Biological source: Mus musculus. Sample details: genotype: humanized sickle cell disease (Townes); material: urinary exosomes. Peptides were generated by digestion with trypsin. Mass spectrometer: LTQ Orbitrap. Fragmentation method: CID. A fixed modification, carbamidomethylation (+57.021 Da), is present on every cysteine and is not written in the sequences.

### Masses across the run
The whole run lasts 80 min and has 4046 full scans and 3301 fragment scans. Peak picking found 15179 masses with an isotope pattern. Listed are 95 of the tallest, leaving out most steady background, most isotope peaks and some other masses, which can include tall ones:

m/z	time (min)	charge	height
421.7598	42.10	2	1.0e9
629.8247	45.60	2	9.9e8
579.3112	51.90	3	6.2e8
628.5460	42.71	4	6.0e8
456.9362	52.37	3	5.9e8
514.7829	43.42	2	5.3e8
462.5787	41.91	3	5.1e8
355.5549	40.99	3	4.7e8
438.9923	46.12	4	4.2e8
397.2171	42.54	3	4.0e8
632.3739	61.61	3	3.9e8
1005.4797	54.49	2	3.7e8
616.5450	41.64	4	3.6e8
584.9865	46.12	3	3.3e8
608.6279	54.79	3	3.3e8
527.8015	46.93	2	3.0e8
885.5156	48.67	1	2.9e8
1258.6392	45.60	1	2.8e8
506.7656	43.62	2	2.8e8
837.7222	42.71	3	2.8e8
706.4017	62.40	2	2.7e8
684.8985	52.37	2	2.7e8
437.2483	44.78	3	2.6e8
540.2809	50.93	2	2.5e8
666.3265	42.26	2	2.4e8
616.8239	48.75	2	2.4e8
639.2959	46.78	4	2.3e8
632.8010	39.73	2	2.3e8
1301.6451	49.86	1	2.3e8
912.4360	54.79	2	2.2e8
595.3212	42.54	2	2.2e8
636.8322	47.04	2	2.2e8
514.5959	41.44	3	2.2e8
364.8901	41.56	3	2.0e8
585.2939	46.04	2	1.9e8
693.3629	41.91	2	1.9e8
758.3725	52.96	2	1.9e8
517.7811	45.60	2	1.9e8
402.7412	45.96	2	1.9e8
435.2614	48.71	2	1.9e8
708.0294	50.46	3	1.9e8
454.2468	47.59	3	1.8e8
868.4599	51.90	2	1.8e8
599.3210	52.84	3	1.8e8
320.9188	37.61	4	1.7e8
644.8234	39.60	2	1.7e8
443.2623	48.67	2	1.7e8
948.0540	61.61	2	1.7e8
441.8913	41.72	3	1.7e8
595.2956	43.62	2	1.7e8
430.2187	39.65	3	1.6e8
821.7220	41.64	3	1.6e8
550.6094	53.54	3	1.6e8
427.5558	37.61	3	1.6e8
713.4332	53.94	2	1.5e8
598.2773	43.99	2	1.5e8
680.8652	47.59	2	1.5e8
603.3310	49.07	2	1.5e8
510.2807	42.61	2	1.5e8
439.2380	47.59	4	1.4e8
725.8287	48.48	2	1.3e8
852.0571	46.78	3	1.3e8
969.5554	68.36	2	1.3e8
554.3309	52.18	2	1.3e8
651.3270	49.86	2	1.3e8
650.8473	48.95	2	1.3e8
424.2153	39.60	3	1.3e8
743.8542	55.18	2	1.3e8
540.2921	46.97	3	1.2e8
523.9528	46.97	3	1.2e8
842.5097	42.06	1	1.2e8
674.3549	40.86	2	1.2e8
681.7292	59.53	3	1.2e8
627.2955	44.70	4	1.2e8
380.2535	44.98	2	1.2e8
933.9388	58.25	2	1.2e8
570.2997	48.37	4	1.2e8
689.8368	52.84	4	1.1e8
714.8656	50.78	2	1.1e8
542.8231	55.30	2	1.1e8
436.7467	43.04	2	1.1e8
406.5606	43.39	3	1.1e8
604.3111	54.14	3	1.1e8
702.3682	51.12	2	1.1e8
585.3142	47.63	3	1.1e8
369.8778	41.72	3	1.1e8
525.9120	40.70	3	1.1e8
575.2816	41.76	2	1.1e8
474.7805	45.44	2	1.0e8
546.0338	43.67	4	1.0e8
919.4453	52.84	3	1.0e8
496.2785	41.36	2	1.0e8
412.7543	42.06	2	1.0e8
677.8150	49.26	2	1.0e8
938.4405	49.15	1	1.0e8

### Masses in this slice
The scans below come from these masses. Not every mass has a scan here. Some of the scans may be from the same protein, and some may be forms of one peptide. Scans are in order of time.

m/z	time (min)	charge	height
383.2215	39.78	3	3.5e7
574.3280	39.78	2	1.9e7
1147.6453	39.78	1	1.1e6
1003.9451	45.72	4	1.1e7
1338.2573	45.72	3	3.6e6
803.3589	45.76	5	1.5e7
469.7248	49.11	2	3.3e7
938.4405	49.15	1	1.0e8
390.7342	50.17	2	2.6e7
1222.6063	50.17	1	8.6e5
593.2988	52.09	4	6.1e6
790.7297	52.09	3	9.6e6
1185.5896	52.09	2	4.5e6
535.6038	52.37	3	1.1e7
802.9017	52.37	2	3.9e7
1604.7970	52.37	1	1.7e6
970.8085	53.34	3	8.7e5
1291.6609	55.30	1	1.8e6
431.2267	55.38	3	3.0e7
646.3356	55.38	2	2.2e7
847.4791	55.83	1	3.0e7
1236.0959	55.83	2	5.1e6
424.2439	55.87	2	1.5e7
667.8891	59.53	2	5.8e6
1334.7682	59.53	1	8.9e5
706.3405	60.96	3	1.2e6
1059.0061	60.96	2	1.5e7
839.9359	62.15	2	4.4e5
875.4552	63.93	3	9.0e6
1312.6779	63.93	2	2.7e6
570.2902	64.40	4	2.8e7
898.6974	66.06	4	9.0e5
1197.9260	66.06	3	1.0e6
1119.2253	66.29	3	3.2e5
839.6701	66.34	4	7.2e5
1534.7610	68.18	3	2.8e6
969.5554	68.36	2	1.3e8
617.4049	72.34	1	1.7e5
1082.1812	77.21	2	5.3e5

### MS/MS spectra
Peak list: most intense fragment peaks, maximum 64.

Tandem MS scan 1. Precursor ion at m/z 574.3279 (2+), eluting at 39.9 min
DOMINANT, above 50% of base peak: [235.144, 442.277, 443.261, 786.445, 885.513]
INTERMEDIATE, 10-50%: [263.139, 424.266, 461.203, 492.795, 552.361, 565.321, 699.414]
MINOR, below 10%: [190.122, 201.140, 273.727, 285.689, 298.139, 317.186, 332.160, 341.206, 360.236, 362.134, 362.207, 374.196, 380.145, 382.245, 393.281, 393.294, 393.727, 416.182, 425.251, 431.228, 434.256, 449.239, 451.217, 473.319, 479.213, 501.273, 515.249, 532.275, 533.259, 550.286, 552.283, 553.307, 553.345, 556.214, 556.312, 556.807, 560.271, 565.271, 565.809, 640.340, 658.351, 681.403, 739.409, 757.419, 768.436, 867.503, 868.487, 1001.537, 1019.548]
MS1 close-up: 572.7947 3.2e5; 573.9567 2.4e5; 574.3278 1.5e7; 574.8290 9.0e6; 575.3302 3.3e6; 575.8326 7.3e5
Top hit: YVVSEPLGRK
Match confidence: firm
Protein: Deoxyribonuclease-1 (Dnase1, P49183)
Labelled peaks:
y(8)^2	443.261
y(7)	786.445
a(2)	235.144
y(8)	885.513
int. PLGR	424.266
b(2)	263.139
prec-H2O^2	565.321
y(6)	699.414
y(9)^2	492.795
b(5)-H2O	560.271
b(3)	362.207
y(7)^2	393.727
b(9)	1001.537
y(8)-H2O^2	434.256
y(6)-H2O^2	341.206
y(5)-NH3	553.345
y(3)	360.236
y(8)-H2O	867.503
y(6)-H2O	681.403
b(4)-H2O	431.228
y(7)-H2O	768.436
y(4)	473.319
b(4)	449.239
y(5)^2	285.689
b(9)^2	501.273
prec-NH3^2	565.809
y(8)-NH3	868.487

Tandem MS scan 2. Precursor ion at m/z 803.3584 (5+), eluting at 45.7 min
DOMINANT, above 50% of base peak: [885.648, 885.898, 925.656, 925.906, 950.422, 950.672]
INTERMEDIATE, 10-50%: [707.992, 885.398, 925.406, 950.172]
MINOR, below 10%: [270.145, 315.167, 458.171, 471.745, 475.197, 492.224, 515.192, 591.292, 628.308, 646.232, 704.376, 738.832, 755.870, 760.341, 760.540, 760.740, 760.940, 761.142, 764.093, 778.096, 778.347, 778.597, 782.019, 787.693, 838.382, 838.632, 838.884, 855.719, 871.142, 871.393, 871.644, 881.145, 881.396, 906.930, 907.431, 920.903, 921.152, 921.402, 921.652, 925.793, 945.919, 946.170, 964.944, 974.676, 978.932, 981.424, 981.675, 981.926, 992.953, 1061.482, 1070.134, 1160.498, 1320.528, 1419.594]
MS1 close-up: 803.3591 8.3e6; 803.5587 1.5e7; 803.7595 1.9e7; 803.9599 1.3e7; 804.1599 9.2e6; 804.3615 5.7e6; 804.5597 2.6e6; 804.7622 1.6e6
Top hit: TNVCGMIQGTRDDADWAHGDSSQPEQVDHTLVGQCK
Match confidence: good
Protein: Meprin A subunit alpha (Mep1a, P28825)
Labelled peaks:
y(19)^3	707.992
b(3)	315.167
y(18)^2	992.953
y(4)	492.224
b(14)^2	760.341
y(13)^2	755.870
y(23)^3	855.719
y(19)^2	1061.482
b(4)	475.197
y(8)^2	471.745
b(6)-NH3	646.232
b(4)-NH3	458.171
y(16)^2+i	907.431
y(5)	591.292
b(5)-NH3	515.192
y(16)^2	906.930
y(6)	704.376

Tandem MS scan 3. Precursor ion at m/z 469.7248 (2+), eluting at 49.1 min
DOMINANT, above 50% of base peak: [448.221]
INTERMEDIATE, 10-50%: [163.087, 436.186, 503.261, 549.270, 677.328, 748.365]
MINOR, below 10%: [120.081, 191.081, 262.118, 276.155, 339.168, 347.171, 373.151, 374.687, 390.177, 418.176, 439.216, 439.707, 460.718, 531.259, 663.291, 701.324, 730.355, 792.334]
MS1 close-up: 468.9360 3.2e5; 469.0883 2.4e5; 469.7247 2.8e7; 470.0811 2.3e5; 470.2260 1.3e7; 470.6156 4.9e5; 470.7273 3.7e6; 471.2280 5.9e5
Top hit: [Carbamyl]-FAQLCEK
Match confidence: good
Protein: Major urinary protein 1 (Mup1, P11588)
Labelled peaks:
y(6)	748.365
y(3)	436.186
b(4)	503.261
y(4)	549.270
y(5)	677.328
a(1)	163.087
b(1)	191.081
b(2)	262.118
b(3)	390.177
prec-H2O^2	460.718
b(6)	792.334
y(2)	276.155
y(6)^2	374.687
y(3)-H2O	418.176
b(5)	663.291
y(6)-H2O	730.355
y(4)-H2O	531.259
Imm-F	120.081
y(5)^2	339.168
b(3)-NH3	373.151

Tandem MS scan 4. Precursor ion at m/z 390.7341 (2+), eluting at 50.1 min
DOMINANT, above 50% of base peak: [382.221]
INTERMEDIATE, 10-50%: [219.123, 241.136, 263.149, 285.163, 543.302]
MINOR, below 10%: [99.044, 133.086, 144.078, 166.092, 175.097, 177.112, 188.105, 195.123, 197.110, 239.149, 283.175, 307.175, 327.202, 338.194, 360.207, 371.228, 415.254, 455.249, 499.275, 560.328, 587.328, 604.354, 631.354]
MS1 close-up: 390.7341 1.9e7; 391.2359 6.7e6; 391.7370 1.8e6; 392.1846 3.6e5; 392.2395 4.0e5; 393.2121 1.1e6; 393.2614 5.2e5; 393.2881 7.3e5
Top hit: no reliable match

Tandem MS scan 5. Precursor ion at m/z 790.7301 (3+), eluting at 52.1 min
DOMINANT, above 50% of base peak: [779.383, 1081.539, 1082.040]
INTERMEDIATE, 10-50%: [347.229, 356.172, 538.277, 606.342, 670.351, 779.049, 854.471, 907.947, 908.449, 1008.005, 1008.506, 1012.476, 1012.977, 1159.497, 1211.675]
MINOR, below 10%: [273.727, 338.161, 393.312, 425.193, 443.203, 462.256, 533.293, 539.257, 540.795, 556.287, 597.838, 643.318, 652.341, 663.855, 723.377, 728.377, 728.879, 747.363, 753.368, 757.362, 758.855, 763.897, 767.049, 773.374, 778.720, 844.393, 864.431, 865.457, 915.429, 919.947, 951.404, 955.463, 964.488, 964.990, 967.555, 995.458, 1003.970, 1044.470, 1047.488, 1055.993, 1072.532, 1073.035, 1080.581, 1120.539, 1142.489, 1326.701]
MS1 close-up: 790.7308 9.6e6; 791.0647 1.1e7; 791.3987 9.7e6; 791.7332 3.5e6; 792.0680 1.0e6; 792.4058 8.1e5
Top hit: AHFSISNSAEDPFIAIHADSKL
Match confidence: firm
Protein: Pancreatic alpha-amylase 2a5 (Amy2a5, P00688)
Labelled peaks:
y(20)^2+i	1082.040
y(20)^2	1081.539
y(19)^2+i	1008.506
y(11)^2	606.342
b(19)^2+i	1012.977
y(17)^2+i	908.449
b(11)	1159.497
y(17)^2	907.947
b(19)^2	1012.476
y(19)^2	1008.005
y(6)	670.351
y(11)	1211.675
y(8)	854.471
y(3)	347.229
b(3)	356.172
b(5)-H2O	538.277
y(18)^2+i	964.990
y(20)-NH3^2	1073.035
y(5)	533.293
b(5)	556.287
y(18)^2	964.488
b(20)^2	1055.993
b(10)	1044.470
y(12)^2	663.855
y(20)-H2O^2	1072.532
y(16)^2	864.431
y(21)^3	767.049
y(4)	462.256
y(6)-H2O	652.341
b(3)-H2O	338.161
b(19)-NH3^2	1003.970
y(9)	967.555
b(6)	643.318
b(4)	443.203
b(7)	757.362
b(14)^2	758.855
b(4)-H2O	425.193
y(13)^2+i	728.879
y(12)	1326.701
b(9)	915.429
b(8)	844.393
y(14)^2	763.897
b(20)-NH3^2	1047.488
y(13)^2	728.377

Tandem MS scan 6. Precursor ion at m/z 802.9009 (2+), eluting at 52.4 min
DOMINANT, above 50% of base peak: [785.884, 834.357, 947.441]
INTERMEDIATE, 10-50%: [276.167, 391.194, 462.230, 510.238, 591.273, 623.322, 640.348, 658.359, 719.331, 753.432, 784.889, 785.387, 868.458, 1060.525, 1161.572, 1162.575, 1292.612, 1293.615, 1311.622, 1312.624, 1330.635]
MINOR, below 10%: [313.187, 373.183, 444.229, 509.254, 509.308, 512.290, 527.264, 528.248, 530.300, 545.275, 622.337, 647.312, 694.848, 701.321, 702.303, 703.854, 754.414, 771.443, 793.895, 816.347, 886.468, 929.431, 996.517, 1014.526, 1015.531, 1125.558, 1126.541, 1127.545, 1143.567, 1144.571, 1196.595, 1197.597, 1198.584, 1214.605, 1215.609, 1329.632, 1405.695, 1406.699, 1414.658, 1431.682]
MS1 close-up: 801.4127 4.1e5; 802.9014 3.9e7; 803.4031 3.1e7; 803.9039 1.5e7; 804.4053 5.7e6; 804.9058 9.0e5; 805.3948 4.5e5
Top hit: QAIMTILDQEADTR
Match confidence: firm
Protein: Meprin A subunit alpha (Mep1a, P28825)
Labelled peaks:
y(8)	947.441
y(7)	834.357
y(2)	276.167
y(10)+i	1162.575
y(6)	719.331
y(10)	1161.572
y(11)+i	1293.615
y(9)	1060.525
y(5)	591.273
y(11)	1292.612
y(3)	391.194
b(6)-H2O	640.348
y(4)	462.230
b(12)-H2O	1311.622
b(12)+i	1330.635
b(7)-H2O	753.432
b(6)	658.359
b(8)-H2O	868.458
b(3)	313.187
b(7)	771.443
b(12)	1329.632
b(11)+i	1215.609
b(7)-NH3	754.414
b(8)	886.468
b(11)	1214.605
b(10)+i	1144.571
y(8)-H2O	929.431
b(10)	1143.567
prec-H2O^2	793.895
y(12)	1405.695
b(10)-NH3	1126.541
b(5)-NH3	528.248
y(7)-H2O	816.347
y(6)-NH3	702.303
b(5)-H2O	527.264
b(11)-H2O+i	1197.597
b(5)	545.275
b(9)+i	1015.531
b(9)-H2O	996.517
y(6)-H2O	701.321
b(11)-H2O	1196.595
b(9)	1014.526
b(10)-H2O	1125.558
y(3)-H2O	373.183
b(4)	444.229

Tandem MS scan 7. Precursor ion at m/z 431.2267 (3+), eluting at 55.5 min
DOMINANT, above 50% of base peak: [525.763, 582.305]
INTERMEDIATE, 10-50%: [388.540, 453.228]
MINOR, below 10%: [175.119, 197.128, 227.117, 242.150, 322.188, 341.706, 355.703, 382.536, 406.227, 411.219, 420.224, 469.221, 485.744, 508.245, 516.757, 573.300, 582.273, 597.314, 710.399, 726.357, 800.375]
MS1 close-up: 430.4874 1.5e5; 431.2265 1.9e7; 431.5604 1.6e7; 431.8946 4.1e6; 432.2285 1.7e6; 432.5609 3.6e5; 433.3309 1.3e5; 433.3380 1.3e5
Top hit: GAILHAFEMFR
Match confidence: firm
Protein: Meprin A subunit alpha (Mep1a, P28825)
Labelled peaks:
y(9)^2	582.305
y(8)^2	525.763
y(9)^3	388.540
y(3)	453.228
y(7)^2	469.221
y(4)	582.273
y(2)	322.188
b(7)^2	355.703
y(9)-H2O^2	573.300
b(9)^2	485.744
b(8)-H2O^2	411.219
y(8)-H2O^2	516.757
b(8)^2	420.224
b(7)	710.399
y(3)^2	227.117
b(3)	242.150
y(6)	800.375
y(1)	175.119

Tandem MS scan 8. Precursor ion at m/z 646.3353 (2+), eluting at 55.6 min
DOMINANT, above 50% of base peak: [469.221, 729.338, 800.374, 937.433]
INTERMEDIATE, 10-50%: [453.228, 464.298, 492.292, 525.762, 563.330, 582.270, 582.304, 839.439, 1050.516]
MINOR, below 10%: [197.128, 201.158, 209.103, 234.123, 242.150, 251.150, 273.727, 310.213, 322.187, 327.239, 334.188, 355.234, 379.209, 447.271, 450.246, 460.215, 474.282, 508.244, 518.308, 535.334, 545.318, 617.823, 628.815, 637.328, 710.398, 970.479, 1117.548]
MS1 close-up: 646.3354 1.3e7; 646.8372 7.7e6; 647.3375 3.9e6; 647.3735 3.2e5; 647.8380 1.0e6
Same neutral mass as scan 7, in a different charge state and at about the same time. The peaks in common include scan 7's b(7), y(2), y(3), y(4), y(6), y(7)^2, y(8)^2 and y(9)^2.
Top hit: GAILHAFEMFR
Match confidence: firm
Protein: Meprin A subunit alpha (Mep1a, P28825)
Labelled peaks:
y(6)	800.374
y(7)	937.433
y(7)^2	469.221
y(5)	729.338
y(8)^2	525.762
b(5)	492.292
b(6)	563.330
y(3)	453.228
y(9)^2	582.304
y(8)	1050.516
y(4)	582.270
a(5)	464.298
b(8)	839.439
prec-H2O^2	637.328
b(7)	710.398
b(10)	1117.548
y(2)	322.187
b(9)	970.479
a(6)	535.334
b(4)	355.234
y(7)-H2O^2	460.215
a(4)	327.239
int. LH	251.150
b(3)	242.150
y(10)^2	617.823
int. HA	209.103
b(6)-H2O	545.318
b(5)-H2O	474.282

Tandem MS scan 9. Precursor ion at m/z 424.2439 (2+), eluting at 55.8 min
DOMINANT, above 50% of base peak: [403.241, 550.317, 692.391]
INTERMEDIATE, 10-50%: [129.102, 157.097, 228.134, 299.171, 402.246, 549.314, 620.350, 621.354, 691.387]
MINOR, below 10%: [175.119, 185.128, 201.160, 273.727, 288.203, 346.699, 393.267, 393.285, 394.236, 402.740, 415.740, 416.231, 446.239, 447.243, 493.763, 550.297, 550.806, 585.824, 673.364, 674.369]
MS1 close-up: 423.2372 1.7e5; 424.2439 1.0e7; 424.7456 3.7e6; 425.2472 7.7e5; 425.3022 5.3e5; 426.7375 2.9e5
Top hit: [Carbamyl]-IAAFNIR
Match confidence: good
Protein: Deoxyribonuclease-1 (Dnase1, P49183)
Labelled peaks:
y(4)	549.314
b(2)	228.134
b(3)	299.171
a(1)	129.102
y(3)	402.246
y(5)	620.350
b(1)	157.097
y(6)	691.387
b(4)	446.239
y(2)	288.203
y(1)	175.119
b(6)	673.364

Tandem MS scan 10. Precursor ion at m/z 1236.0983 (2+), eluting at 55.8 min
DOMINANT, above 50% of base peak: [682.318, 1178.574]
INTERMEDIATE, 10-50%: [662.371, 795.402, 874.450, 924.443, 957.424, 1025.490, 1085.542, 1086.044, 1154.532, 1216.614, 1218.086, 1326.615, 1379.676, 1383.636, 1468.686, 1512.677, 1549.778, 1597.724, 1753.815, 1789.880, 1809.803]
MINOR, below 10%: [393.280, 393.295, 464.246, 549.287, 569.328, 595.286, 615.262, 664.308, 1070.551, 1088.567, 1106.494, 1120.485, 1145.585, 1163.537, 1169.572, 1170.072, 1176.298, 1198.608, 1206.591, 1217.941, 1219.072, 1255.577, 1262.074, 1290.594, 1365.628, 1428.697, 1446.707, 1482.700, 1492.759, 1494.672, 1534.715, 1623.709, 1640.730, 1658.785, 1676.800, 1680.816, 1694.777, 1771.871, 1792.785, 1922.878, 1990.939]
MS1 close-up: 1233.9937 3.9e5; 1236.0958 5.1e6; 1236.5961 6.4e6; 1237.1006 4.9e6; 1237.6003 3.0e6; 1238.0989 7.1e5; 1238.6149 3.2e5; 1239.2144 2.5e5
Top hit: MSVSTLVLQEGATETEISMTSTR
Match confidence: good
Protein: Protein AMBP (Ambp, Q07456)
Labelled peaks:
y(6)	682.318
y(13)	1383.636
y(9)	1025.490
b(12)	1216.614
b(17)	1789.880
y(7)	795.402
y(10)	1154.532
y(14)	1512.677
y(8)	924.443
y(12)	1326.615
y(16)	1753.815
b(17)-H2O	1771.871
y(11)	1255.577
b(12)-H2O	1198.608
y(4)	464.246
y(5)	595.286
b(14)-H2O	1428.697
b(19)-NH3	1990.939
b(10)	1088.567
b(16)	1676.800
b(16)-H2O	1658.785
y(13)-H2O	1365.628
y(15)	1640.730
b(10)-H2O	1070.551
b(11)	1145.585
y(15)-NH3	1623.709
b(14)	1446.707
y(14)-H2O	1494.672
y(6)-H2O	664.308

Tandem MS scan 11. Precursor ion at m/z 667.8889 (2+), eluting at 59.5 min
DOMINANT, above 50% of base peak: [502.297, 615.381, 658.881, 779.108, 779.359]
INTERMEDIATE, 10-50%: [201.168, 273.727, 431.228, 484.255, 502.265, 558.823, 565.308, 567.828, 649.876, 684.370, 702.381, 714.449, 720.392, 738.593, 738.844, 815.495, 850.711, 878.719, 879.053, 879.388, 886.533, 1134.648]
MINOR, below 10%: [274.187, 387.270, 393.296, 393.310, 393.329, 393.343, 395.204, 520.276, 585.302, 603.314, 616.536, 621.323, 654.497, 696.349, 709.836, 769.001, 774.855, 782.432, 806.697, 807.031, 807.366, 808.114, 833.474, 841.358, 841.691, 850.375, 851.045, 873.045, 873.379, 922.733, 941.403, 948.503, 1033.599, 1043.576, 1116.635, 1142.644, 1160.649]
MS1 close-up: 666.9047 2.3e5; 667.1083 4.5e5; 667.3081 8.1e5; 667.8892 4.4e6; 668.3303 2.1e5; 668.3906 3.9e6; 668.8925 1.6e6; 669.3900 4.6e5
Top hit: TVTFATVIDIVR
Match confidence: firm
Protein: Prolactin-inducible protein homolog (Pip, P02816)
Labelled peaks:
prec-H2O^2	658.881
y(5)	615.381
y(4)	502.297
y(10)	1134.648
y(7)	815.495
y(10)^2	567.828
y(10)-H2O^2	558.823
y(8)	886.533
b(7)-H2O	702.381
y(6)	714.449
b(7)	720.392
b(5)-H2O	502.265
b(4)-H2O	431.228
b(5)	520.276
y(9)	1033.599
b(8)	833.474
b(11)-H2O	1142.644
b(10)-H2O	1043.576
y(3)	387.270
b(11)	1160.649
b(6)-H2O	603.314
b(6)	621.323
y(2)	274.187
y(10)-H2O	1116.635
b(9)	948.503

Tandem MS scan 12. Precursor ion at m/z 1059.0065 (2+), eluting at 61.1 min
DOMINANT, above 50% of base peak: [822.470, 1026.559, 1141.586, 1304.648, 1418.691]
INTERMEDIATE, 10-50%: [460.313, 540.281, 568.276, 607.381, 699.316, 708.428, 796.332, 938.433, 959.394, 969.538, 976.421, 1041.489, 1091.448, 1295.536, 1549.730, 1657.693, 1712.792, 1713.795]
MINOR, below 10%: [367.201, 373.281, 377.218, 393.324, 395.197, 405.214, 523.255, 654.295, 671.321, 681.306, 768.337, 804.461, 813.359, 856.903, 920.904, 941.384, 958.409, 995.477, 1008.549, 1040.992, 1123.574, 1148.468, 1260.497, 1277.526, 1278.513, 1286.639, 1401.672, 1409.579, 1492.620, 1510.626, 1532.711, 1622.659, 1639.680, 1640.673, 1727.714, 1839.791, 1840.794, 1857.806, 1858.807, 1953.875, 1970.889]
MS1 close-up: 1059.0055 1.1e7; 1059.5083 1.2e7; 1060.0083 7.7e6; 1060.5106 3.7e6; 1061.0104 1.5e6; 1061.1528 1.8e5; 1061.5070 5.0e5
Top hit: AGIYYMNYDGFNTFSILK
Match confidence: firm
Protein: Major urinary protein 3 (Mup3, P04939)
Labelled peaks:
y(10)	1141.586
y(9)	1026.559
y(12)	1418.691
y(7)	822.470
y(11)	1304.648
y(13)	1549.730
b(8)-NH3	959.394
y(4)	460.313
b(7)-NH3	796.332
y(14)+i	1713.795
b(9)	1091.448
b(6)	699.316
y(14)	1712.792
b(11)	1295.536
b(8)	976.421
y(15)^2	938.433
y(6)	708.428
y(5)	607.381
y(8)	969.538
b(5)	568.276
b(14)	1657.693
a(5)	540.281
b(14)-NH3	1640.673
b(16)+i	1858.807
b(11)-NH3	1278.513
b(17)	1970.889
b(16)-NH3	1840.794
b(16)	1857.806
b(12)	1409.579
a(6)	671.321
b(7)	813.359
b(14)-H2O	1639.680
b(13)	1510.626
b(17)-NH3	1953.875
b(11)-H2O	1277.526
b(16)-H2O	1839.791
y(13)-NH3	1532.711
y(14)^2	856.903
b(15)-NH3	1727.714
y(12)-NH3	1401.672
b(4)	405.214
y(3)	373.281
a(4)	377.218
y(10)-H2O	1123.574
y(7)-H2O	804.461
b(13)-H2O	1492.620
b(10)	1148.468
y(11)-H2O	1286.639
b(8)-H2O	958.409
y(9)-H2O	1008.549
b(6)-H2O	681.306

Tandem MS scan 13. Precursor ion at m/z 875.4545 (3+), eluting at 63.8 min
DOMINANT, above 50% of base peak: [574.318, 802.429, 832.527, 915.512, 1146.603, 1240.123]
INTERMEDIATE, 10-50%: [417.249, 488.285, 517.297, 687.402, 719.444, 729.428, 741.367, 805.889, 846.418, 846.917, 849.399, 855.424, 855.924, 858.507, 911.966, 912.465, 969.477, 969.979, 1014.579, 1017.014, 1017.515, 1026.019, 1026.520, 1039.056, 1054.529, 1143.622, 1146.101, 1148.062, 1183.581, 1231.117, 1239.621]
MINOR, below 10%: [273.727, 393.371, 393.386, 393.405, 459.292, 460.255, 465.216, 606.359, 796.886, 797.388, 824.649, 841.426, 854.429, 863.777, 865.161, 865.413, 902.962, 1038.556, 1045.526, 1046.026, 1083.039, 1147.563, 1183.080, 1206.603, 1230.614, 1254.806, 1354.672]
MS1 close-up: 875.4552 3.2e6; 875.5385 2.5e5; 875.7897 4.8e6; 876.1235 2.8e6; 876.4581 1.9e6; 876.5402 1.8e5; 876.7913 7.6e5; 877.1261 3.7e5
Top hit: WFSQGSRPFIFQEVIDLGGEAIK
Match confidence: firm
Protein: Pancreatic alpha-amylase 2a5 (Amy2a5, P00688)
Labelled peaks:
y(6)	574.318
b(22)^2+i	1240.123
y(9)	915.512
y(21)^2+i	1146.603
y(8)	802.429
b(14)^2+i	855.924
b(17)^2+i	1026.520
b(22)^2	1239.621
b(14)^2	855.424
y(5)	517.297
b(16)^2+i	969.979
y(7)	687.402
y(10)	1014.579
b(13)^2	805.889
b(17)^2	1026.019
y(21)^2	1146.101
b(21)^2+i	1183.581
b(16)^2	969.477
b(22)-NH3^2	1231.117
b(15)^2+i	912.465
b(18)^2	1054.529
y(11)	1143.622
b(17)-NH3^2	1017.515
b(14)-NH3^2	846.917
b(12)^2	741.367
b(20)^2+i	1148.062
y(19)^2+i	1039.056
b(14)-H2O^2	846.418
b(15)^2	911.966
b(7)	849.399
b(17)-H2O^2	1017.014
b(18)-NH3^2	1046.026
b(10)	1206.603
b(21)^2	1183.080
b(15)-H2O^2	902.962
b(13)-H2O^2+i	797.388
b(20)^2	1147.563
y(19)^2	1038.556
b(13)-H2O^2	796.886
b(22)-H2O^2	1230.614
b(8)-NH3^2	465.216
b(18)-H2O^2	1045.526
b(19)^2	1083.039

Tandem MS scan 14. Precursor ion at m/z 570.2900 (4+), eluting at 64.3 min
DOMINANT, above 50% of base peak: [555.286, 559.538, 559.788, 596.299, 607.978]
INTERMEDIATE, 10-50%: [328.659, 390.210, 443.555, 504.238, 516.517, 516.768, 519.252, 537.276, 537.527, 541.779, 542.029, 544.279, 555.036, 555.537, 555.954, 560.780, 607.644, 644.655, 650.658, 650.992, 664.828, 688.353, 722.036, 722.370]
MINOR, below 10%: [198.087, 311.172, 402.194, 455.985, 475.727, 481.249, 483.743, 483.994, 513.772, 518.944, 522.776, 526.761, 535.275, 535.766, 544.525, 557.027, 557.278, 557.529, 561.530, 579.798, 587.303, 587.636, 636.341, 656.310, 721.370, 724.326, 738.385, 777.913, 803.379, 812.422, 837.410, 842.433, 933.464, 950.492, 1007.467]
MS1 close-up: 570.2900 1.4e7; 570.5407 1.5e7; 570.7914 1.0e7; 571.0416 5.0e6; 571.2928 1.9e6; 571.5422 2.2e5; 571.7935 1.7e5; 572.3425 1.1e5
Top hit: [Carbamyl]-ATIEHEILHALGFFHEQSR
Match confidence: tentative
Protein: Meprin A subunit alpha (Mep1a, P28825), if the peptide is right
Labelled peaks:
y(15)^3+i	607.978
y(10)^2	596.299
y(15)^3	607.644
y(11)^3	443.555
y(18)^4+i	542.029
y(4)	519.252
y(9)^2	560.780
y(18)^4	541.779
y(8)^2	504.238
y(16)^3+i	650.992
y(18)^3+i	722.370
y(17)^3	688.353
y(17)^4+i	516.768
y(16)^3	650.658
y(11)^2	664.828
y(17)^4	516.517
b(9)^2	544.279
y(18)^3	722.036
y(3)	390.210
y(5)^2	328.659
y(5)	656.310
y(13)^3	518.944
b(8)	950.492
y(12)^2	721.370
b(10)^2	579.798
y(12)^3	481.249
y(14)^2	842.433
b(7)	837.410
b(3)-H2O	311.172
b(13)^2	738.385
y(6)	803.379
y(6)^2	402.194
y(8)	1007.467
y(13)^2	777.913
b(6)	724.326
y(7)^2	475.727
b(15)^3+i	587.636
b(11)^2	636.341
b(2)-H2O	198.087
b(15)^3	587.303
b(9)-H2O^2	535.275

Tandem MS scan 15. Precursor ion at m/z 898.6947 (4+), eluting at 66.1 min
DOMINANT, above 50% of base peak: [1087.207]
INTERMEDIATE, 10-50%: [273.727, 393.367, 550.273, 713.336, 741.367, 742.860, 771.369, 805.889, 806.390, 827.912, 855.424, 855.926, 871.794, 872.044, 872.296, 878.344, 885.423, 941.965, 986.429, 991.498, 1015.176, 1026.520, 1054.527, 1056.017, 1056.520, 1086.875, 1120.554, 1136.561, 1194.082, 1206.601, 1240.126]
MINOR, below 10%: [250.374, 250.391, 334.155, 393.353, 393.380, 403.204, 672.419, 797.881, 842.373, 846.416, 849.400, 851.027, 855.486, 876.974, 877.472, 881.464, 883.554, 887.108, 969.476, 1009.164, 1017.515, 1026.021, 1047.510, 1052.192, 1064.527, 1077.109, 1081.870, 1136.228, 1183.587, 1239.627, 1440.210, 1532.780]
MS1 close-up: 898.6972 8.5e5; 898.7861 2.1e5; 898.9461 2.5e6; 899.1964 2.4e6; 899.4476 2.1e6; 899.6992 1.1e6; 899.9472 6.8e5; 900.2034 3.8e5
Against scan 13, the neutral mass is about 967.41 Da heavier. Shared peaks include scan 13's b(10), b(12)^2, b(13)^2, b(14)^2, b(16)^2, b(17)^2, b(18)^2 and b(22)^2.
Top hit: WFSQGSRPFIFQEVIDLGGEAIKGSEYFGNGR
Match confidence: firm
Protein: Pancreatic alpha-amylase 2a5 (Amy2a5, P00688)
Labelled peaks:
y(30)^3+i	1087.207
y(15)^2	771.369
y(18)^2	941.965
y(30)^3	1086.875
b(14)^2+i	855.926
y(19)^2	991.498
y(17)^2	885.423
y(20)^2+i	1056.520
y(14)^2	742.860
b(14)^2	855.424
y(16)^2	827.912
y(20)^2	1056.017
b(13)^2+i	806.390
b(22)^2+i	1240.126
y(6)	713.336
b(13)^2	805.889
y(5)	550.273
b(17)^2+i	1026.520
y(9)	986.429
y(28)^3	1015.176
b(12)^2	741.367
b(10)	1206.601
b(18)^2	1054.527
b(16)^2	969.476
b(14)-H2O^2	846.416
y(4)	403.204
b(7)	849.400
b(22)^2	1239.627
b(17)-NH3^2	1017.515
b(17)^2	1026.021
b(26)^2	1440.210
y(20)-NH3^2	1047.510
y(7)	842.373
b(2)	334.155

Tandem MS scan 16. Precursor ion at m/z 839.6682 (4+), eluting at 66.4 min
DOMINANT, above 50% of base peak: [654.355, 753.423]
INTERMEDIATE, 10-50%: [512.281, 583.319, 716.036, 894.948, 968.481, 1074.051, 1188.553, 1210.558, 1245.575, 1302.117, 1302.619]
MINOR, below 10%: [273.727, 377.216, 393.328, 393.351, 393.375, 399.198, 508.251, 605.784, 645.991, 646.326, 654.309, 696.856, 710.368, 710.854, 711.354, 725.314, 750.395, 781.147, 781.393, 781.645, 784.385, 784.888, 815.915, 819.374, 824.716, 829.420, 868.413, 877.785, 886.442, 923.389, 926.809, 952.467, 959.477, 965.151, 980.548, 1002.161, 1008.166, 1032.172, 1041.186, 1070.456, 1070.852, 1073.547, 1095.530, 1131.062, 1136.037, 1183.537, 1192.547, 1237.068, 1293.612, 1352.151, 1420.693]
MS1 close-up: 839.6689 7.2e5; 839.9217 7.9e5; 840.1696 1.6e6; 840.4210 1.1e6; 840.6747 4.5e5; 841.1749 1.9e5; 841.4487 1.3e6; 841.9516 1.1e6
Top hit: YAVEDFKEIDPIFGTMKDFENLVAAIHDK
Match confidence: firm
Protein: Amino acid transporter heavy chain SLC3A1 (Slc3a1, Q91WV7)
Labelled peaks:
y(6)	654.355
y(7)	753.423
b(21)^2	1245.575
b(10)	1210.558
y(17)^2	968.481
y(19)^3	716.036
b(22)^2+i	1302.619
y(5)	583.319
y(16)^2	894.948
b(22)^2	1302.117
y(19)^2+i	1074.051
y(4)	512.281
b(20)^2	1188.553
y(27)^3	1041.186
b(22)^3	868.413
y(19)^2	1073.547
b(9)	1095.530
y(17)-H2O^2	959.477
b(13)^2+i	784.888
y(17)^3+i	646.326
b(12)	1420.693
y(7)^2	377.216
y(27)^4+2i	781.645
b(11)^2	654.309
y(3)	399.198
b(10)^2	605.784
y(13)^2	750.395
y(23)^3	877.785
b(13)^2	784.385
y(17)^3	645.991
b(27)^3	1032.172
b(12)^2+i	711.354
b(12)^2	710.854
y(14)^2	815.915
b(21)-NH3^2	1237.068
y(27)^4+i	781.393
y(16)-NH3^2	886.442
y(26)^3	1008.166
y(24)^3	926.809
y(20)^2	1131.062
b(22)-NH3^2	1293.612
y(27)^4	781.147
y(9)	980.548
b(10)-H2O	1192.547
b(6)	725.314
y(25)^3	965.151

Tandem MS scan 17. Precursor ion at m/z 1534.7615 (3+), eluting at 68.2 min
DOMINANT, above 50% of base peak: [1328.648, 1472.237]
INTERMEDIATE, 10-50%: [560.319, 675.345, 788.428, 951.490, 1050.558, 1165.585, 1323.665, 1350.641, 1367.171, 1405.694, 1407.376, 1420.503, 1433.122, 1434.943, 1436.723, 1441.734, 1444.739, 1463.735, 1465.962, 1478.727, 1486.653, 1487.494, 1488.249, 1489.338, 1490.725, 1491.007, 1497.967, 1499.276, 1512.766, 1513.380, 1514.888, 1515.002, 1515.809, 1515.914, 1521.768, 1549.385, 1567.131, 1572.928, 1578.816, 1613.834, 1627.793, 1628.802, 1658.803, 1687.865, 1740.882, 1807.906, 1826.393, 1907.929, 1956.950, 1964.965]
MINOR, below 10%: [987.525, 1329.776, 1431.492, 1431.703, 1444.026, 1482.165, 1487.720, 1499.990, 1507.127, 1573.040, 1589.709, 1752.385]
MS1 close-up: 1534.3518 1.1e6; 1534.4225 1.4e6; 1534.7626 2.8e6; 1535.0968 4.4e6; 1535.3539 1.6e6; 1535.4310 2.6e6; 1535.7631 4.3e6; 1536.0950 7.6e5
Top hit: FFSPYTEVQ[Deamidated]EFAIVPLHAAPTEAVSEIDALYDVYLDVWQK
Match confidence: speculative
Protein: Deoxyribonuclease-1 (Dnase1, P49183), if the peptide is right
Labelled peaks:
y(26)^2	1472.237
y(10)	1328.648
y(12)	1512.766
y(7)	951.490
y(9)	1165.585
b(30)-H2O^2	1628.802
y(13)	1627.793
y(8)	1050.558
y(11)	1441.734
b(27)^2	1488.249
y(27)^2	1521.768
y(5)	675.345
y(16)	1956.950
y(14)	1740.882
b(33)^2	1826.393
y(4)	560.319
y(32)-NH3^2	1807.906
y(6)	788.428
y(26)-NH3^2	1463.735
y(29)^2	1613.834
b(24)^2	1323.665
b(34)^2	1907.929
b(25)^2	1367.171
b(26)^2	1431.703

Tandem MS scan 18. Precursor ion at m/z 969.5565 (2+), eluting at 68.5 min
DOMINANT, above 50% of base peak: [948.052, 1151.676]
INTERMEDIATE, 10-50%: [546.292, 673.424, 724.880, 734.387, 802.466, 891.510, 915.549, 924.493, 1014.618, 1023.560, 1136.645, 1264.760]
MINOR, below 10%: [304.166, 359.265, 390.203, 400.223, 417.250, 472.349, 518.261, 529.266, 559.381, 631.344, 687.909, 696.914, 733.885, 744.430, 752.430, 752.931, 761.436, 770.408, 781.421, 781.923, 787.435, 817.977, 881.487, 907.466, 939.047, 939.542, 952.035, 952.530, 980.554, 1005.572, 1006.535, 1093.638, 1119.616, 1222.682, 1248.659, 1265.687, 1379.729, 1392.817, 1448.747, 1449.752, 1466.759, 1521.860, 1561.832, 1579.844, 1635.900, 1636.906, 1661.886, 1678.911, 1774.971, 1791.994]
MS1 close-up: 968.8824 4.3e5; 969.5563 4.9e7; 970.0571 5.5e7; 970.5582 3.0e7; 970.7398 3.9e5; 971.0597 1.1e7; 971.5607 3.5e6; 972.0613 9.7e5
Top hit: no reliable match

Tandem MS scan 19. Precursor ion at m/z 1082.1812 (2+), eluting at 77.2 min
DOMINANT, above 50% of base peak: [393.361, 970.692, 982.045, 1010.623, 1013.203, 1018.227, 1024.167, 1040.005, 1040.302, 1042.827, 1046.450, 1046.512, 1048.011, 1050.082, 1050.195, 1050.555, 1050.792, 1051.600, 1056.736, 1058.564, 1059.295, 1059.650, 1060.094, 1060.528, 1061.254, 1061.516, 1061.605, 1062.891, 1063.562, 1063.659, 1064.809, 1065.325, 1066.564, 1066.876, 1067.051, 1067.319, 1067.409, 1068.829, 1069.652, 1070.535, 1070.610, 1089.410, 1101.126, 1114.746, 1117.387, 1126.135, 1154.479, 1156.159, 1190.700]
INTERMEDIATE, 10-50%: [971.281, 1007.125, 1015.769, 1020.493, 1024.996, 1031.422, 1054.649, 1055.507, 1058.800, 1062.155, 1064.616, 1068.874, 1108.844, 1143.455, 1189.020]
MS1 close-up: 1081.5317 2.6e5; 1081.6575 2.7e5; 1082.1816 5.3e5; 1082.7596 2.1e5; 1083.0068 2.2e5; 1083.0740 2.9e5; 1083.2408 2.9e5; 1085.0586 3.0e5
Top hit: unassigned

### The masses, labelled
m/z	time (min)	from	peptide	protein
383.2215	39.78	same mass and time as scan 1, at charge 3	YVVSEPLGRK	Dnase1
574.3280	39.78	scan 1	YVVSEPLGRK	Dnase1
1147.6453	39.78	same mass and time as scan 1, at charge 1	YVVSEPLGRK	Dnase1
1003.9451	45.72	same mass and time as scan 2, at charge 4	TNVCGMIQGTRDDADWAHGDSSQPEQVDHTLVGQCK	Mep1a
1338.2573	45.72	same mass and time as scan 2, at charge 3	TNVCGMIQGTRDDADWAHGDSSQPEQVDHTLVGQCK	Mep1a
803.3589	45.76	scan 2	TNVCGMIQGTRDDADWAHGDSSQPEQVDHTLVGQCK	Mep1a
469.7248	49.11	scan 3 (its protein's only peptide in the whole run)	[Carbamyl]-FAQLCEK	Mup1 (rests on one peptide)
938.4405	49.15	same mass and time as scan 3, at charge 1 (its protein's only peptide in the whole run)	[Carbamyl]-FAQLCEK	Mup1 (rests on one peptide)
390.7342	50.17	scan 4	likely a PEG-type polymer or detergent, in a series with steps of C2H4O	-
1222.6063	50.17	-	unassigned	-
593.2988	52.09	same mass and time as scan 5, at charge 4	AHFSISNSAEDPFIAIHADSKL	Amy2a5
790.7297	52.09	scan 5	AHFSISNSAEDPFIAIHADSKL	Amy2a5
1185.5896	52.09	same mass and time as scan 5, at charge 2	AHFSISNSAEDPFIAIHADSKL	Amy2a5
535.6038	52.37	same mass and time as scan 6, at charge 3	QAIMTILDQEADTR	Mep1a
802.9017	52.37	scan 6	QAIMTILDQEADTR	Mep1a
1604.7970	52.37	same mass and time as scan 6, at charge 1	QAIMTILDQEADTR	Mep1a
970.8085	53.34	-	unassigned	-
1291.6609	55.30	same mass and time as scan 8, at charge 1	GAILHAFEMFR	Mep1a
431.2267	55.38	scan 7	GAILHAFEMFR	Mep1a
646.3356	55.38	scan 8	GAILHAFEMFR	Mep1a
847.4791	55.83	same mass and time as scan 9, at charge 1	[Carbamyl]-IAAFNIR	Dnase1
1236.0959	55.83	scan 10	MSVSTLVLQEGATETEISMTSTR	Ambp
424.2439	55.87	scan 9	[Carbamyl]-IAAFNIR	Dnase1
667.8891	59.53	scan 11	TVTFATVIDIVR	Pip
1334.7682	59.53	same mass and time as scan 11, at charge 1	TVTFATVIDIVR	Pip
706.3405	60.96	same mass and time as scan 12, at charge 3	AGIYYMNYDGFNTFSILK	Mup3
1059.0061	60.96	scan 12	AGIYYMNYDGFNTFSILK	Mup3
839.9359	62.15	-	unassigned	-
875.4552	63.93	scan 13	WFSQGSRPFIFQEVIDLGGEAIK	Amy2a5
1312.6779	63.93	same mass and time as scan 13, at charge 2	WFSQGSRPFIFQEVIDLGGEAIK	Amy2a5
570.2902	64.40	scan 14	[Carbamyl]-ATIEHEILHALGFFHEQSR (uncertain)	Mep1a, if the peptide is right
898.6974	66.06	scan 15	WFSQGSRPFIFQEVIDLGGEAIKGSEYFGNGR	Amy2a5
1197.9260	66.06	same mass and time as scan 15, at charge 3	WFSQGSRPFIFQEVIDLGGEAIKGSEYFGNGR	Amy2a5
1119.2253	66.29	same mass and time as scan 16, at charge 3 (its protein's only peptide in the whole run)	YAVEDFKEIDPIFGTMKDFENLVAAIHDK	Slc3a1 (rests on one peptide)
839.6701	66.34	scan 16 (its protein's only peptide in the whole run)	YAVEDFKEIDPIFGTMKDFENLVAAIHDK	Slc3a1 (rests on one peptide)
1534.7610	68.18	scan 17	FFSPYTEVQ[Deamidated]EFAIVPLHAAPTEAVSEIDALYDVYLDVWQK (only a guess)	Dnase1, if the peptide is right
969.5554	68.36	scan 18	unassigned	-
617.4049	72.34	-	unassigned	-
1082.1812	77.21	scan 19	unassigned	-

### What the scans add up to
- Scans 1 and 9: 2 peptides of Deoxyribonuclease-1 (Dnase1, P49183). These scans cover residues 25-31 and 87-96 of its 284 residues. Scan 17 may belong here too.
- Scans 2, 6, 7 and 8: 3 peptides of Meprin A subunit alpha (Mep1a, P28825). These scans cover residues 92-102, 273-308 and 506-519 of its 747 residues. Scan 14 may belong here too.
- Scans 5, 13 and 15: 3 peptides of Pancreatic alpha-amylase 2a5 (Amy2a5, P00688). These scans cover residues 233-264 and 487-508 of its 508 residues.